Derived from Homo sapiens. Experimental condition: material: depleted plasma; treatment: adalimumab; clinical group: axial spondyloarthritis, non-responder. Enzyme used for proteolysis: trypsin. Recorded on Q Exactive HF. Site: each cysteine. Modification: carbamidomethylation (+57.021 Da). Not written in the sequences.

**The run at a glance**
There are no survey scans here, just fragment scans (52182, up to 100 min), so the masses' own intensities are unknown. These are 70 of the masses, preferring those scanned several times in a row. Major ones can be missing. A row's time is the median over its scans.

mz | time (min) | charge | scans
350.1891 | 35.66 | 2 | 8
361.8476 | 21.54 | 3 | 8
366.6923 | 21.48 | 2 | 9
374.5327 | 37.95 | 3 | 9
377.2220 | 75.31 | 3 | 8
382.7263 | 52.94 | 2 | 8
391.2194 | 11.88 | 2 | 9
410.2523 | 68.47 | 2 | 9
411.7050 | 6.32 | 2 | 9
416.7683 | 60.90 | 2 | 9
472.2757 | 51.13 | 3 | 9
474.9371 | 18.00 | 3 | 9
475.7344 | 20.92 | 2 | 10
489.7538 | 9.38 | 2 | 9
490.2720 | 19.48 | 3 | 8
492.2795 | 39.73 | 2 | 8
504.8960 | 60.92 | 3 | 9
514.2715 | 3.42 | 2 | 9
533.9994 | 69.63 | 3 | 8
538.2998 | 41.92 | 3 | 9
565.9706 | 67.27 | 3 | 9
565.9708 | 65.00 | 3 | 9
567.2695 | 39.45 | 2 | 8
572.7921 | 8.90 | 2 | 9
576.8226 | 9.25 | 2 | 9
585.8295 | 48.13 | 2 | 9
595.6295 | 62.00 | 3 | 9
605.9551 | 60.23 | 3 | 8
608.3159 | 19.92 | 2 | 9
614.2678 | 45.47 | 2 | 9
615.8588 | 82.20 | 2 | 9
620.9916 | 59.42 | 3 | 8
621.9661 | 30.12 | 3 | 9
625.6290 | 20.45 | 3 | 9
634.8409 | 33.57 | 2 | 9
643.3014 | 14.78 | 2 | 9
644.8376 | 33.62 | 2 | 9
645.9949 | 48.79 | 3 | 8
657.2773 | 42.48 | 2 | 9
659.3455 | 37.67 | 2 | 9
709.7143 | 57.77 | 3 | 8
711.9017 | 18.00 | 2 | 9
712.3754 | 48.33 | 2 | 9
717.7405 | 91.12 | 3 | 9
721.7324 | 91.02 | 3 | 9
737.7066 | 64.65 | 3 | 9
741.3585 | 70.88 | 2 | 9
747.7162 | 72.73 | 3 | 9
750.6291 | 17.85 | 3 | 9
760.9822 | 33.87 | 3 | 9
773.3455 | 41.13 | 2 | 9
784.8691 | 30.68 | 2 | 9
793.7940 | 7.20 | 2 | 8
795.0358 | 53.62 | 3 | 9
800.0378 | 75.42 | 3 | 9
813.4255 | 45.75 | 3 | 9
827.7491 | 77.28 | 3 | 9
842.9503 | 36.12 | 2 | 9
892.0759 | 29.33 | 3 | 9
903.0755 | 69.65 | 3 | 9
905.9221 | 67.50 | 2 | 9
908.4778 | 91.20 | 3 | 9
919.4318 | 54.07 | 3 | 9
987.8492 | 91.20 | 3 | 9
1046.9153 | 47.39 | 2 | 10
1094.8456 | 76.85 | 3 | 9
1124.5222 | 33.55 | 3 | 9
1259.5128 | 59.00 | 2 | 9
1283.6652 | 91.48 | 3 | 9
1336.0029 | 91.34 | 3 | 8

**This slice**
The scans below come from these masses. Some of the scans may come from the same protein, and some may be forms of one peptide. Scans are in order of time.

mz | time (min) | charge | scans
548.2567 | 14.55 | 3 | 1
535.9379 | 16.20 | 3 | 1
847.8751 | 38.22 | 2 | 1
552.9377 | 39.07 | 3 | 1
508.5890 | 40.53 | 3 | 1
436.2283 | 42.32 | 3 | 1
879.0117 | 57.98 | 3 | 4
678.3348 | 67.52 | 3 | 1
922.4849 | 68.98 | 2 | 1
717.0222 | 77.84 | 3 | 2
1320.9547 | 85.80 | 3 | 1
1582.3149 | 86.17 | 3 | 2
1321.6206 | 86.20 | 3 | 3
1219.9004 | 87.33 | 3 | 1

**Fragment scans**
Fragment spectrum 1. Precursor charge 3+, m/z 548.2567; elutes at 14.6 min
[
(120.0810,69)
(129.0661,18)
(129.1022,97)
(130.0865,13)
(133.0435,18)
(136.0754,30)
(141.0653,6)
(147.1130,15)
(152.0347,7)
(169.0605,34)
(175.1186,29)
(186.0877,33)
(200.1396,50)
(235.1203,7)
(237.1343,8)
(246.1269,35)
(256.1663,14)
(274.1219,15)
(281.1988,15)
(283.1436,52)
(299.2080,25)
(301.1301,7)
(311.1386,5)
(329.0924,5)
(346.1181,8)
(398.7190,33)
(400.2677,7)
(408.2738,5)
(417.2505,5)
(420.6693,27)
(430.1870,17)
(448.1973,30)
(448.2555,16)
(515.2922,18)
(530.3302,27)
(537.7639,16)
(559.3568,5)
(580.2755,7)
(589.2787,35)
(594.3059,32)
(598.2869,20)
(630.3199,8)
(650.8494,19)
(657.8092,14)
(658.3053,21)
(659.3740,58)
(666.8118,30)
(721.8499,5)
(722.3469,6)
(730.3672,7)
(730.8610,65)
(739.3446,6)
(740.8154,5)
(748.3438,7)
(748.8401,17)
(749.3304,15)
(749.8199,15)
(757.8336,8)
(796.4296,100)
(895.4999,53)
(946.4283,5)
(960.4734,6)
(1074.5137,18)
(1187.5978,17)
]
Suggested sequence: FYHPEKEDGKLNK with a calcium ion in place of two protons (+37.947 Da) (unlocalised) 90%
Identified fragments:
147.11 y1 +K
559.36 y5
598.29 y10++
666.81 y11++ +H
748.34 y12++ +Y
311.14 b2 +FY
448.20 b3 +H
420.67 b6++ +PE[Cation:Ca]K
748.84 b12++
129.10 y1-H2O
130.09 y1-NH3
589.28 y10-H2O++
657.81 y11-H2O++
658.31 y11-NH3++
739.34 y12-H2O++
430.19 b3-H2O
283.14 a2
299.21 internal GKL
120.08 imm(F)
136.08 imm(Y)

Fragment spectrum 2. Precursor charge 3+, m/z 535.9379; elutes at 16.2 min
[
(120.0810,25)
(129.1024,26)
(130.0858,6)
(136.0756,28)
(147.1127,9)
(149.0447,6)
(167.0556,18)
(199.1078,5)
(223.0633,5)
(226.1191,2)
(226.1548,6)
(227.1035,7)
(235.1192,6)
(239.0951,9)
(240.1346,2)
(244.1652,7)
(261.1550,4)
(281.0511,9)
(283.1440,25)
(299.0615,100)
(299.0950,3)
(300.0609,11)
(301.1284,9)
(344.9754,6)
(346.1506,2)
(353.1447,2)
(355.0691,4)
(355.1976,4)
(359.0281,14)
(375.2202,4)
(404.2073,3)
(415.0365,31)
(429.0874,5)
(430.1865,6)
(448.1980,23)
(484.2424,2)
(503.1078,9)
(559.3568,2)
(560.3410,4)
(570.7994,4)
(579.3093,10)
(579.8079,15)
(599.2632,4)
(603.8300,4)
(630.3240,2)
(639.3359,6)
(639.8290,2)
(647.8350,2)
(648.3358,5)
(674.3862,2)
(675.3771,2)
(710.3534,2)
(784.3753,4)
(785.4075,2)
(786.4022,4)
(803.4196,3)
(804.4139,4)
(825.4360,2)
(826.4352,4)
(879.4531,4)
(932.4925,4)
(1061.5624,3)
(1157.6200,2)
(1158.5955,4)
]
Compared with scan 1, the neutral mass is about 36.96 Da lighter. Recurring here: scan 1's b3 and y1. Moved by the same mass, divided by the ion's charge: that scan's y10++ to 579.81, y11++ to 648.34.
Suggested sequence: FYHPEKEDGKLN[Deamidated]K 70%
Identified fragments:
147.11 y1 +K
375.22 y3 +LN[Deamidated]
560.34 y5 +GK
675.38 y6 +D
804.41 y7 +E
932.49 y8 +K
1061.56 y9 +E
1158.60 y10 +P
579.81 y10++
648.34 y11++ +H
448.20 b3 +FYH
129.10 y1-H2O
130.09 y1-NH3
786.40 y7-H2O
570.80 y10-H2O++
639.34 y11-H2O++
639.83 y11-NH3++
430.19 b3-H2O
784.38 b6-H2O
283.14 a2
355.20 internal PEK
484.24 internal PEKE
120.08 imm(F)
136.08 imm(Y)

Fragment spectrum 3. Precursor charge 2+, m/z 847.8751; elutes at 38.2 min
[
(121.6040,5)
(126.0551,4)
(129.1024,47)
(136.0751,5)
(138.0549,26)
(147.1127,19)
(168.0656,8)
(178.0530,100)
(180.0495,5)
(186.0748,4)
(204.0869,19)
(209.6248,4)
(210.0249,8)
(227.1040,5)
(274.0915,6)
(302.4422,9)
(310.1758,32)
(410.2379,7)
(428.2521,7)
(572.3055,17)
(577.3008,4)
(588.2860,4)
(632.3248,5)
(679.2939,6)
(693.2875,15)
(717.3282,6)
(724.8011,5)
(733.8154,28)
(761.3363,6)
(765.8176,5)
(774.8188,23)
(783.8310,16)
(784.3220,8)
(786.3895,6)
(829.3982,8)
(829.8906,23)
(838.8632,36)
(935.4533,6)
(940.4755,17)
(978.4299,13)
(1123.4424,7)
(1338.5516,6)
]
Suggested sequence: LDKACEPGVDYVYK plus a calcium ion in place of two protons (+37.947 Da), site not determined 90%
Identified fragments:
147.11 y1 +K
310.18 y2 +Y
572.31 y4 +YV
786.39 y6 +VD
940.48 y8 +PG
1338.55 y11 +ACE[Cation:Ca]
733.82 y12++ +K
428.25 b4
588.29 b5 +C
1123.44 b10
693.29 b12++ +YV
774.82 b13++ +Y
129.10 y1-H2O
724.80 y12-H2O++
410.24 b4-H2O
765.82 b13-H2O++
838.86 p-H2O++
136.08 imm(Y)

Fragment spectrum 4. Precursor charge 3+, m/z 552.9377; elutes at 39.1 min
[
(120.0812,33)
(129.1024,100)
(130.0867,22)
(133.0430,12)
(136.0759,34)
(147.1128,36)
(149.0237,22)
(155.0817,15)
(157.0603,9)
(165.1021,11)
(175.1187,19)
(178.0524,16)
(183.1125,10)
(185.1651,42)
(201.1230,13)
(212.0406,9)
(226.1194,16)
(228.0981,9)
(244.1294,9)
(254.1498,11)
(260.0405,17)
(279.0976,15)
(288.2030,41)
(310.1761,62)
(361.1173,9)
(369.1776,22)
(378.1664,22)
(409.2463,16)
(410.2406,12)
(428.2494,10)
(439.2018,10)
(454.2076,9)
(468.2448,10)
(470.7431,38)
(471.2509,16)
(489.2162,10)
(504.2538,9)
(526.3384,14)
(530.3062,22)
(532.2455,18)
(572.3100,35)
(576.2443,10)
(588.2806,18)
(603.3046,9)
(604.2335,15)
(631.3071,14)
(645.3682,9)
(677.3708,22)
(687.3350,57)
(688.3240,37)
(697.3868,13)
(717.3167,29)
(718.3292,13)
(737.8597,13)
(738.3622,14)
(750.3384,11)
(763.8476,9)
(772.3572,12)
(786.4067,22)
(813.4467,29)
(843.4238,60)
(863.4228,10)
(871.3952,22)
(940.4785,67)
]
Against scan 3, this peptide measures about 37.94 Da lighter. Shared peaks include that scan's b4, b5, y1, y2, y4, y6 and y8.
Suggested sequence: LDKACEPGVDYVYK 99%
Identified fragments:
147.11 y1 +K
310.18 y2 +Y
409.25 y3 +V
572.31 y4 +Y
687.34 y5 +D
786.41 y6 +V
843.42 y7 +G
940.48 y8 +P
470.74 y8++
772.36 y13++
428.25 b4
588.28 b5 +C
717.32 b6 +E
871.40 b8 +PG
129.10 y1-H2O
130.09 y1-NH3
763.85 y13-NH3++
410.24 b4-H2O
201.12 a2
155.08 internal PG
244.13 internal DK
254.15 internal PGV
279.10 internal DY
361.12 internal ACE
369.18 internal PGVD
378.17 internal VDY
489.22 internal KACE
631.31 internal PGVDYV
133.04 imm(C(cam))
136.08 imm(Y)

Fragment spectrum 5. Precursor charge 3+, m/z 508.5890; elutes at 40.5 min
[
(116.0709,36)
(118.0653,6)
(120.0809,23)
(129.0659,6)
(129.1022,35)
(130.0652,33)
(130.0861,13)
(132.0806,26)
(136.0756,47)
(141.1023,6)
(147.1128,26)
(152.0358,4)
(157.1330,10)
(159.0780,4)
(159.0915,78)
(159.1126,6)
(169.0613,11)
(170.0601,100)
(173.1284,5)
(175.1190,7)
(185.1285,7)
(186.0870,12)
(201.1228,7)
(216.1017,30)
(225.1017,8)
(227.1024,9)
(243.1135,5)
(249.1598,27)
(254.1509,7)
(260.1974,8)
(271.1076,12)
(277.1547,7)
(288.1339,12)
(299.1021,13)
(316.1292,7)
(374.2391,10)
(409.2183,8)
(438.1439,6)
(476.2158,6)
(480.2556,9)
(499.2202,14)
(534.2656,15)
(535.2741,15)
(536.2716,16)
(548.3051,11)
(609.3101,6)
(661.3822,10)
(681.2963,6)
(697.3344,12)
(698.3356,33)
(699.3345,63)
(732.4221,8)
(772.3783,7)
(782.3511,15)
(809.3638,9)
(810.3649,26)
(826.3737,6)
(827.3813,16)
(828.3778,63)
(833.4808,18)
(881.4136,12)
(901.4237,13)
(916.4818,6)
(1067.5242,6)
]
Suggested sequence: GQGTLSVVTM[Oxidation]YH[Oxidation]AK 70%
Identified fragments:
147.11 y1 +K
534.27 y4 +YH[Oxidation]A
681.30 y5 +M[Oxidation]
782.35 y6 +T
881.41 y7 +V
1067.52 y9 +SV
186.09 b2 +GQ
243.11 b3 +G
129.10 y1-H2O
130.09 y1-NH3
201.12 y2-NH3
916.48 y8-CH4SO
169.06 b2-NH3
225.10 b3-H2O
136.08 imm(Y)

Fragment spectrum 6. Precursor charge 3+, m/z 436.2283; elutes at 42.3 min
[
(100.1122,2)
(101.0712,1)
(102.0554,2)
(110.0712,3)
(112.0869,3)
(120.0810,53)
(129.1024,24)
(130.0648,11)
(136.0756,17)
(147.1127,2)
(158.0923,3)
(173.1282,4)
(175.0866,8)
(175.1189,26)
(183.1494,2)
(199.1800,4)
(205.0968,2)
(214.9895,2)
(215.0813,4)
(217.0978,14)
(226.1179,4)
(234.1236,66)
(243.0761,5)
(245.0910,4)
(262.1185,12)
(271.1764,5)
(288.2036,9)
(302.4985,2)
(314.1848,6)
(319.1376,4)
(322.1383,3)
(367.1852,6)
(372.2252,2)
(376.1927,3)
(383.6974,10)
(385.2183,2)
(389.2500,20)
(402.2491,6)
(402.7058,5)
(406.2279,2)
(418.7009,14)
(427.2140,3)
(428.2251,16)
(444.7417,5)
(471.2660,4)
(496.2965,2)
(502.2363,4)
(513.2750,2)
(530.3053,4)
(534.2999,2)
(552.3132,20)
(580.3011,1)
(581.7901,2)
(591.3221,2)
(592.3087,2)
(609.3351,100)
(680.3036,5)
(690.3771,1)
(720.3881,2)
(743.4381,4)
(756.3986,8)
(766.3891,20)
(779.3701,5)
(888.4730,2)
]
Suggested sequence: unassigned

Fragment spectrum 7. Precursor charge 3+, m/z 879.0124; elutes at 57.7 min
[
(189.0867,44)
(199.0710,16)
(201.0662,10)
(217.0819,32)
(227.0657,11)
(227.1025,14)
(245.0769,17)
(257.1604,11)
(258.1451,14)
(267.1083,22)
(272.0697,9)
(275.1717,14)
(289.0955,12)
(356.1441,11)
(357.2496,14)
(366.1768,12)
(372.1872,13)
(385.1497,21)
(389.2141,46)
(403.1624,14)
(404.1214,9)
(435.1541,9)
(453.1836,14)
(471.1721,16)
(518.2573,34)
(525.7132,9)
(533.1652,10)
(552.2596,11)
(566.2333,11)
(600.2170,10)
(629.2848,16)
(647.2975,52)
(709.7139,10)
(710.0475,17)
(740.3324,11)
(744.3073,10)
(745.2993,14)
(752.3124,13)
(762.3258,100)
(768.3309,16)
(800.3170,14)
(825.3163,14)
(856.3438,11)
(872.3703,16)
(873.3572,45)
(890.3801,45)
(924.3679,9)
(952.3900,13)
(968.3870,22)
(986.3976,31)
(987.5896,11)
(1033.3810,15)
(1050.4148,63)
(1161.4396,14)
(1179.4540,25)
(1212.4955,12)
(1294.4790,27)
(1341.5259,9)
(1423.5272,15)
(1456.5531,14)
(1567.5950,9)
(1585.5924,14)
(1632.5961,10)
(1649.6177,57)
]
Suggested sequence: DTWVEHW[Dioxidation]PEEDECQDEENQK 85%
Identified fragments:
275.17 y2 +QK
389.21 y3 +N
518.26 y4 +E
647.30 y5 +E
762.33 y6 +D
890.38 y7 +Q
1050.41 y8 +C
525.71 y8++
1179.45 y9 +E
1294.48 y10 +D
1423.53 y11 +E
1649.62 y13 +PE
825.32 y13++
217.08 b2 +DT
403.16 b3 +W
768.33 b6 +VEH
986.40 b7 +W[Dioxidation]
1212.50 b9 +PE
1341.53 b10 +E
1456.55 b11 +D
1585.59 b12 +E
257.16 y2-H2O
258.15 y2-NH3
372.19 y3-NH3
629.28 y5-H2O
744.31 y6-H2O
745.30 y6-NH3
872.37 y7-H2O
873.36 y7-NH3
1033.38 y8-NH3
1161.44 y9-H2O
1632.60 y13-NH3
199.07 b2-H2O
385.15 b3-H2O
968.39 b7-H2O
1567.60 b12-H2O
189.09 a2
740.33 a6
227.07 internal ED-H2O
227.10 internal PE
245.08 internal ED
267.11 internal EH
289.10 internal CQ
356.14 internal PEE
366.18 internal VEH
404.12 internal CQD
471.17 internal PEED
533.17 internal DECQ
552.26 internal WVEH
600.22 internal PEEDE

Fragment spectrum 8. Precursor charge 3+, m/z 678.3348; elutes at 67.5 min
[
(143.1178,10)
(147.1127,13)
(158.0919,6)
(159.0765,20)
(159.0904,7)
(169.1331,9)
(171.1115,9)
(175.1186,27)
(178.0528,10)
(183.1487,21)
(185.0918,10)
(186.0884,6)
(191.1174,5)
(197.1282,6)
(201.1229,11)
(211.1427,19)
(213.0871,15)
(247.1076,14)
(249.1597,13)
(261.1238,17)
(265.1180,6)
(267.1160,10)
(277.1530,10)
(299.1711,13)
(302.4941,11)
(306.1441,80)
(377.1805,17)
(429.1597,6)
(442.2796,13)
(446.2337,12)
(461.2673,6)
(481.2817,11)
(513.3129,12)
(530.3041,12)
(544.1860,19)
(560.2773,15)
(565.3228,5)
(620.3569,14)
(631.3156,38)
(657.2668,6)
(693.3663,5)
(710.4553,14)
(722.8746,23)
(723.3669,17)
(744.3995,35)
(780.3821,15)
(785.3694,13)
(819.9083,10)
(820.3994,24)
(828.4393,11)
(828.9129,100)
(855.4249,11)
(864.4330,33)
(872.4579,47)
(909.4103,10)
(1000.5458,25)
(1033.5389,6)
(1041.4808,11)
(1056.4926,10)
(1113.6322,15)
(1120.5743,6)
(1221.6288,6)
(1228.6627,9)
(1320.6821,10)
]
Suggested sequence: TGFAPDTDDLKQLANGVDR 99%
Identified fragments:
175.12 y1 +R
446.23 y4 +GVD
560.28 y5 +N
631.32 y6 +A
744.40 y7 +L
872.46 y8 +Q
1000.55 y9 +K
1113.63 y10 +L
1228.66 y11 +D
722.87 y13++ +TD
780.38 y14++ +D
828.91 y15++ +P
864.43 y16++ +A
159.08 b2 +TG
306.14 b3 +F
377.18 b4 +A
158.09 y1-NH3
855.42 y8-NH3
819.91 y15-H2O++
820.40 y15-NH3++
785.37 b15-H2O++
185.09 internal PD-CO
186.09 internal AN
213.09 internal PD
299.17 internal LAN
429.16 internal PDTD
544.19 internal PDTDD
657.27 internal PDTDDL

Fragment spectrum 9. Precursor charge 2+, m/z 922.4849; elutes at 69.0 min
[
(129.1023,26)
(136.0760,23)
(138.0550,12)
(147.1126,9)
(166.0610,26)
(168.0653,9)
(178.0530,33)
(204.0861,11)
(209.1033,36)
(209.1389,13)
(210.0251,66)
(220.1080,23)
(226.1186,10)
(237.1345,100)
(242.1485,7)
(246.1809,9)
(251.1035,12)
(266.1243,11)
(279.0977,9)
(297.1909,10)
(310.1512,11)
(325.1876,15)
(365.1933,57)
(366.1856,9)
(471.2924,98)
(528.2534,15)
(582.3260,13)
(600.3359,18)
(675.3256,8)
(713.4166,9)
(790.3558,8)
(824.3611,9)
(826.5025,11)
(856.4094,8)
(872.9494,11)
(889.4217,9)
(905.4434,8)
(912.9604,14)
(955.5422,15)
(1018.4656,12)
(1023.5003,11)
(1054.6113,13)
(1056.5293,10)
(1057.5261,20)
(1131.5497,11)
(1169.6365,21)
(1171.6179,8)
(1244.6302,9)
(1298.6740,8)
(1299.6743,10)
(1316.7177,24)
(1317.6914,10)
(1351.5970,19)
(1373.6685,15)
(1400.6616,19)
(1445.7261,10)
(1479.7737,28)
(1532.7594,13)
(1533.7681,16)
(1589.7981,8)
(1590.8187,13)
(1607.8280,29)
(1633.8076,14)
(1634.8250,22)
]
Suggested sequence: VHQYFN[Deamidated]VELIQ[Deamidated]PGAVK 99%
Identified fragments:
147.11 y1 +K
246.18 y2 +V
471.29 y5 +PGA
600.34 y6 +Q[Deamidated]
713.42 y7 +I
826.50 y8 +L
955.54 y9 +E
1054.61 y10 +V
1169.64 y11 +N[Deamidated]
1316.72 y12 +F
1479.77 y13 +Y
1607.83 y14 +Q
872.95 y15++ +H
237.13 b2 +VH
365.19 b3 +Q
528.25 b4 +Y
675.33 b5 +F
790.36 b6 +N[Deamidated]
889.42 b7 +V
1018.47 b8 +E
1131.55 b9 +L
1244.63 b10 +I
1373.67 b11 +Q[Deamidated]
129.10 y1-H2O
1299.67 y12-NH3
1590.82 y14-NH3
209.14 a2
226.12 internal PGA
266.12 internal HQ
325.19 internal PGAV
136.08 imm(Y)

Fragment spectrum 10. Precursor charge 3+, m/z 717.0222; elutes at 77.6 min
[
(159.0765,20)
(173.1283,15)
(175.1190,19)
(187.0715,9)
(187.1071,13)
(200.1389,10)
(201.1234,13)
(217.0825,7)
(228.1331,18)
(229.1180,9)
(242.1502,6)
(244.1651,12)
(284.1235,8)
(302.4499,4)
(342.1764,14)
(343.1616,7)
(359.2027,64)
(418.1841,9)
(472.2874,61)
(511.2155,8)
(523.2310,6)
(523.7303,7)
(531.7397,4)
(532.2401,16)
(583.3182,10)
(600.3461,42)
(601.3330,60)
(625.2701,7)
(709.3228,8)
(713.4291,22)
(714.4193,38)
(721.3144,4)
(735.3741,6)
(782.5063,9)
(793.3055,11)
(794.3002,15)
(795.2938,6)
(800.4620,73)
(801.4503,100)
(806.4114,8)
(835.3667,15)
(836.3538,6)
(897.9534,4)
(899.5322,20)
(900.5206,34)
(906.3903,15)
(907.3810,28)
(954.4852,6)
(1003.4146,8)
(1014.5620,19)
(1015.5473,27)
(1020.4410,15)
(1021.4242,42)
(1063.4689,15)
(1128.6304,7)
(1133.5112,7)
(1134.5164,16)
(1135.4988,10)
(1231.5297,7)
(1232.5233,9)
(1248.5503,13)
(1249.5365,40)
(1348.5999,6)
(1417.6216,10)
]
Suggested sequence: DAPDHQ[Deamidated]ELNLDVSLQLPSR as its M+1 isotope 75% or DAPDHQ[Deamidated]ELNLDVSLQ[Deamidated]LPSR 15%
Identified fragments for the first candidate:
175.12 y1 +R
359.20 y3 +PS
472.29 y4 +L
600.35 y5 +Q
713.43 y6 +L
800.46 y7 +S
899.53 y8 +V
1014.56 y9 +D
187.07 b2 +DA
284.12 b3 +P
794.30 b7
907.38 b8 +L
1021.42 b9 +N
511.22 b9++
1134.52 b10 +L
1249.54 b11 +D
625.27 b11++
1348.60 b12 +V
342.18 y3-NH3
228.13 y4-NH3++
583.32 y5-NH3
1003.41 b9-H2O
1231.53 b11-H2O
1417.62 b13-H2O
709.32 b13-H2O++
159.08 a2
173.13 internal SL-CO
187.11 internal VS
201.12 internal SL
229.12 internal LD
242.15 internal LQ
343.16 internal NLD
721.31 internal PDHQ[Deamidated]EL
1232.52 b11-H2O 13C

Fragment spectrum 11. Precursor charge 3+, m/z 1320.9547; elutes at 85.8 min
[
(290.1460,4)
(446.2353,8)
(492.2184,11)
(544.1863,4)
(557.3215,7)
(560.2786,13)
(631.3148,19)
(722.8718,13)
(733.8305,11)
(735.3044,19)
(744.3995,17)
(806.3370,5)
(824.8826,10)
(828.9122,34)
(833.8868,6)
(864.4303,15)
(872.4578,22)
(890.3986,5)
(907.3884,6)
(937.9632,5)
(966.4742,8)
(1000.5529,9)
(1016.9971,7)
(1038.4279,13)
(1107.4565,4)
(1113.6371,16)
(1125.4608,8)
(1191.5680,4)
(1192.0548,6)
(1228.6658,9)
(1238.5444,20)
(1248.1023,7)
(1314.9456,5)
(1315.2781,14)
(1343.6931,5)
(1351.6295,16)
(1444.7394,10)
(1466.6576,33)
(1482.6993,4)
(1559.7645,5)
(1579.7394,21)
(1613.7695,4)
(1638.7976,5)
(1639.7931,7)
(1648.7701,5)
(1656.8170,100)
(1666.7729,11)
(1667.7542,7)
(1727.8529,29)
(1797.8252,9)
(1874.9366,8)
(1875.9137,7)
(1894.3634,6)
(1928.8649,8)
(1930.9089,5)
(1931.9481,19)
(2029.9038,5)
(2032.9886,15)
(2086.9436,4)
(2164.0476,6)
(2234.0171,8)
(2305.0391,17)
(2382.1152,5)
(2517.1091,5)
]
Relative to scan 8, this peptide measures about 1927.86 Da heavier. Recurring here: that scan's y7, y8, y9, y10, y11, y13++, y15++ and y16++. Shifted by that mass: that scan's b4 to 2305.04 (b21 here).
Suggested sequence: YRGDQDATMSILDISMMTGFAPDTDDLKQLANGVDR 99%
Identified fragments:
290.15 y2 +DR
446.24 y4 +GV
560.28 y5 +N
631.31 y6 +A
744.40 y7 +L
872.46 y8 +Q
1000.55 y9 +K
1113.64 y10 +L
557.32 y10++
1228.67 y11 +D
1343.69 y12 +D
1444.74 y13 +T
722.87 y13++
1559.76 y14 +D
1656.82 y15 +P
828.91 y15++
1727.85 y16 +A
864.43 y16++
1874.94 y17 +F
937.96 y17++
1931.95 y18 +G
966.47 y18++
2032.99 y19 +T
1017.00 y19++
2164.05 y20 +M
2382.12 y22 +SM
1248.10 y23++ +I
1613.77 y30++
492.22 b4
735.30 b6 +QD
806.34 b7 +A
907.39 b8 +T
1038.43 b9 +M
1125.46 b10 +S
1238.54 b11 +I
1351.63 b12 +L
1466.66 b13 +D
733.83 b13++
1579.74 b14 +I
1666.77 b15 +S
833.89 b15++
1797.83 b16 +M
1928.86 b17 +M
2029.90 b18 +T
2305.04 b21 +GFA
2517.11 b23 +PD
1638.80 y15-H2O
1639.79 y15-NH3
1107.46 b10-H2O
1648.77 b15-H2O
824.88 b15-H2O++
890.40 b16-H2O++
1314.95 p-H2O+++
1315.28 p-NH3+++
544.19 internal PDTDD

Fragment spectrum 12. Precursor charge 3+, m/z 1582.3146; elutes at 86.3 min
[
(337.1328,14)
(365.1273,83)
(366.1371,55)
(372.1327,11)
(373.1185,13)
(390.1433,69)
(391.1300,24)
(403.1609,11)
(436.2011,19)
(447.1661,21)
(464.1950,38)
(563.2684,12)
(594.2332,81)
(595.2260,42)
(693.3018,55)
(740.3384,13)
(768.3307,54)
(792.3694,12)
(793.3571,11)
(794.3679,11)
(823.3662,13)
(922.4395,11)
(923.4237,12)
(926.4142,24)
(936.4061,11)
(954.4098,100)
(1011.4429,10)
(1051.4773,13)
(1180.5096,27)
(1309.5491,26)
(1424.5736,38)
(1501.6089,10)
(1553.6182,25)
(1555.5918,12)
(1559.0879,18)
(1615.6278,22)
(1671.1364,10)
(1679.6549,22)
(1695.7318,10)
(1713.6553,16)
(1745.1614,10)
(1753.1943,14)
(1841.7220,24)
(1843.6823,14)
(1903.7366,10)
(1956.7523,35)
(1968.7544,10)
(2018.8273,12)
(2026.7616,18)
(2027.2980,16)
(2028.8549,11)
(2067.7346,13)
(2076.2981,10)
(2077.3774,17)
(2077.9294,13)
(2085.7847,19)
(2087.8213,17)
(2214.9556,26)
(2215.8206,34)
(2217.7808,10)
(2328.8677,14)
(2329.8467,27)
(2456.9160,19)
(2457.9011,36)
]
Suggested sequence: DTWVEHWPEEDECQDEENQKQCQ[Deamidated]DLGAFTESMVVFGCPN 55% or DTWVEHWPEEDECQDEEN[Deamidated]QKQCQDLGAFTESMVVFGCPN 15% or DTWVEHWPEEDECQDEENQ[Deamidated]KQCQDLGAFTESMVVFGCPN 15% or DTWVEHWPEEDECQDEENQKQ[Deamidated]CQDLGAFTESMVVFGCPN 10%
Identified fragments for the first candidate:
390.14 y3 +CPN
447.17 y4 +G
594.23 y5 +F
693.30 y6 +V
792.37 y7 +V
403.16 b3 +DTW
768.33 b6 +VEH
954.41 b7 +W
1180.51 b9 +PE
1309.55 b10 +E
1424.57 b11 +D
1553.62 b12 +E
1713.66 b13 +C
1841.72 b14 +Q
2085.78 b16 +DE
2328.87 b18 +EN
2456.92 b19 +Q
1559.09 b24++
1615.63 b25++ +L
1679.65 b27++ +GA
1753.19 b28++ +F
372.13 y3-H2O
373.12 y3-NH3
936.41 b7-H2O
1671.14 b27-NH3++
1968.75 b32-NH3++
740.34 a6
926.41 a7
365.13 internal FGC
464.20 internal VFGC
2457.90 b19 13C

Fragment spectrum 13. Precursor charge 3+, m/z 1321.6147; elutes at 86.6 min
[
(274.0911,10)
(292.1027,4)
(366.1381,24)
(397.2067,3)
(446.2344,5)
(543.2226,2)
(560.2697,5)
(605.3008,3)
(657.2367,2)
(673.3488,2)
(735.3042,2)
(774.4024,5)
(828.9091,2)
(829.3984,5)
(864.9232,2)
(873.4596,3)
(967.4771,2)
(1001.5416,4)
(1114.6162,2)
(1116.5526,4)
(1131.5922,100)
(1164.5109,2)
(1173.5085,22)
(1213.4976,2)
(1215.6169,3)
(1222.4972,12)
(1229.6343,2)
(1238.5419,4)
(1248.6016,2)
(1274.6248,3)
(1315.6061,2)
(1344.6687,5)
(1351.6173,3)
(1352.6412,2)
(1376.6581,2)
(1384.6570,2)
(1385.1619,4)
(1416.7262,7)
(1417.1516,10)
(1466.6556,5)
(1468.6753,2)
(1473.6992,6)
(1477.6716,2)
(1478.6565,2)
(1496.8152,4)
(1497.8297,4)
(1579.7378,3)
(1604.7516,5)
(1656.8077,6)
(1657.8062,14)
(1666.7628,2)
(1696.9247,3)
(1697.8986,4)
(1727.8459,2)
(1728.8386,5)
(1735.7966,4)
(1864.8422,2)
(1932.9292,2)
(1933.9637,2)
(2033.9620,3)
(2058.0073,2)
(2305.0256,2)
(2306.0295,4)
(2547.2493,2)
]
Suggested sequence: YRGDQDATMSILDISMMTGFAPDTDDLKQ[Deamidated]LANGVDR as its M+1 isotope 90%
Identified fragments:
446.23 y4
560.27 y5 +N
1001.54 y9
1114.62 y10 +L
1229.63 y11 +D
1344.67 y12 +D
1657.81 y15 +PDT
829.40 y15++
1728.84 y16 +A
864.92 y16++
1932.93 y18 +GF
2033.96 y19 +T
1248.60 y23++
1735.80 y32++
735.30 b6
1238.54 b11
1351.62 b12 +L
1466.66 b13 +D
1579.74 b14 +I
1666.76 b15 +S
2305.03 b21
1315.61 p-NH3+++
2306.03 b21 13C

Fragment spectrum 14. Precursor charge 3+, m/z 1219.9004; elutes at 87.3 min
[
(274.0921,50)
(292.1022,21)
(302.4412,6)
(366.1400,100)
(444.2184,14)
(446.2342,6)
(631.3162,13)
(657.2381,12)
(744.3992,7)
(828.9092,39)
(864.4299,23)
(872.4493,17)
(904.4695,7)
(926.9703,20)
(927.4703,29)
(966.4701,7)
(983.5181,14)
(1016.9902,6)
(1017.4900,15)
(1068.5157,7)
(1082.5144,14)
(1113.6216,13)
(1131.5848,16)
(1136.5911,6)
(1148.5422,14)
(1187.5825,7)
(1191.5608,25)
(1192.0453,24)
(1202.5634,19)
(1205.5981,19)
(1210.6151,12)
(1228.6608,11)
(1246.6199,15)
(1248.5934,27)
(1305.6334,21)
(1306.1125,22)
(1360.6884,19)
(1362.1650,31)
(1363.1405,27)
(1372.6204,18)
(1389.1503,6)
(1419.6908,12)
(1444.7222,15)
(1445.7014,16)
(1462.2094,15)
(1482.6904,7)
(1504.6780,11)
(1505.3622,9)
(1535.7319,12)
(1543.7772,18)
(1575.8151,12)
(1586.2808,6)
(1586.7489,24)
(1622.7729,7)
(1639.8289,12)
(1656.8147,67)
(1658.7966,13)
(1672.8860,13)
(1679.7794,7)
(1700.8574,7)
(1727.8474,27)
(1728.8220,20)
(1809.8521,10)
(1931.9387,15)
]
Compared with scan 11, the neutral mass is about 303.16 Da lighter. Shared peaks include that scan's y13, y15, y15++, y16, y16++, y18, y18++ and y19++. Shifted by that mass, divided by the ion's charge: scan 11's y30++ to 1462.21 (y27++ here).
Suggested sequence: GDQDATM[Oxidation]SILDISMMTGFAPDTDDLKQLANGVDR 99%
Identified fragments:
446.23 y4
631.32 y6 +AN
744.40 y7 +L
872.45 y8 +Q
1113.62 y10 +LK
1228.66 y11 +D
1444.72 y13 +TD
1656.81 y15 +PD
828.91 y15++
1727.85 y16 +A
864.43 y16++
1931.94 y18 +GF
966.47 y18++
1016.99 y19++ +T
1082.51 y20++ +M
1191.56 y22++ +SM
1305.63 y24++ +DI
1362.17 y25++ +L
1462.21 y27++ +SI
1535.73 y28++ +M[Oxidation]
1586.28 y29++ +T
983.52 y9-NH3
1017.49 y19++ 13C

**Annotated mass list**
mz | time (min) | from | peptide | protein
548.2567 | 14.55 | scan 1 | FYHPEKEDGKLNK plus a calcium ion in place of two protons (+37.947 Da), site not determined | C3
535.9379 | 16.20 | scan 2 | FYHPEKEDGKLN[Deamidated]K (uncertain) | C3, if the peptide is right
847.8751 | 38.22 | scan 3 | LDKACEPGVDYVYK and a calcium ion in place of two protons (+37.947 Da), position not fixed by the fragments | C3
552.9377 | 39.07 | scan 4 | LDKACEPGVDYVYK | C3
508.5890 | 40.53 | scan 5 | GQGTLSVVTM[Oxidation]YH[Oxidation]AK (uncertain) | C3, if the peptide is right
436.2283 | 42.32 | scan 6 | no label | -
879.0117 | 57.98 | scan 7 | DTWVEHW[Dioxidation]PEEDECQDEENQK | C3
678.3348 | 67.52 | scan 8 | TGFAPDTDDLKQLANGVDR | C3
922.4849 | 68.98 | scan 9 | VHQYFN[Deamidated]VELIQ[Deamidated]PGAVK | C3
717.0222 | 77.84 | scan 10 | DAPDHQ[Deamidated]ELNLDVSLQLPSR as its M+1 isotope (uncertain) | C3
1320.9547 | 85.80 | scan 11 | YRGDQDATMSILDISMMTGFAPDTDDLKQLANGVDR | C3
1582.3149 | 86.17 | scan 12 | DTWVEHWPEEDECQDEENQKQCQ[Deamidated]DLGAFTESMVVFGCPN (site uncertain) | C3
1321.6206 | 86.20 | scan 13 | YRGDQDATMSILDISMMTGFAPDTDDLKQ[Deamidated]LANGVDR as its M+1 isotope | C3
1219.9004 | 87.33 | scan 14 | GDQDATM[Oxidation]SILDISMMTGFAPDTDDLKQLANGVDR | C3

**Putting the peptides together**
- Scans 1, 3, 4, 7, 8, 9, 10, 11, 12, 13 and 14: 9 peptides of Complement C3 (C3, P01024). These scans cover residues 1285-1303, 1392-1427, 1463-1478, 1492-1504, 1533-1546 and 1625-1663 of its 1663 residues. Scans 2 and 5 may belong here too.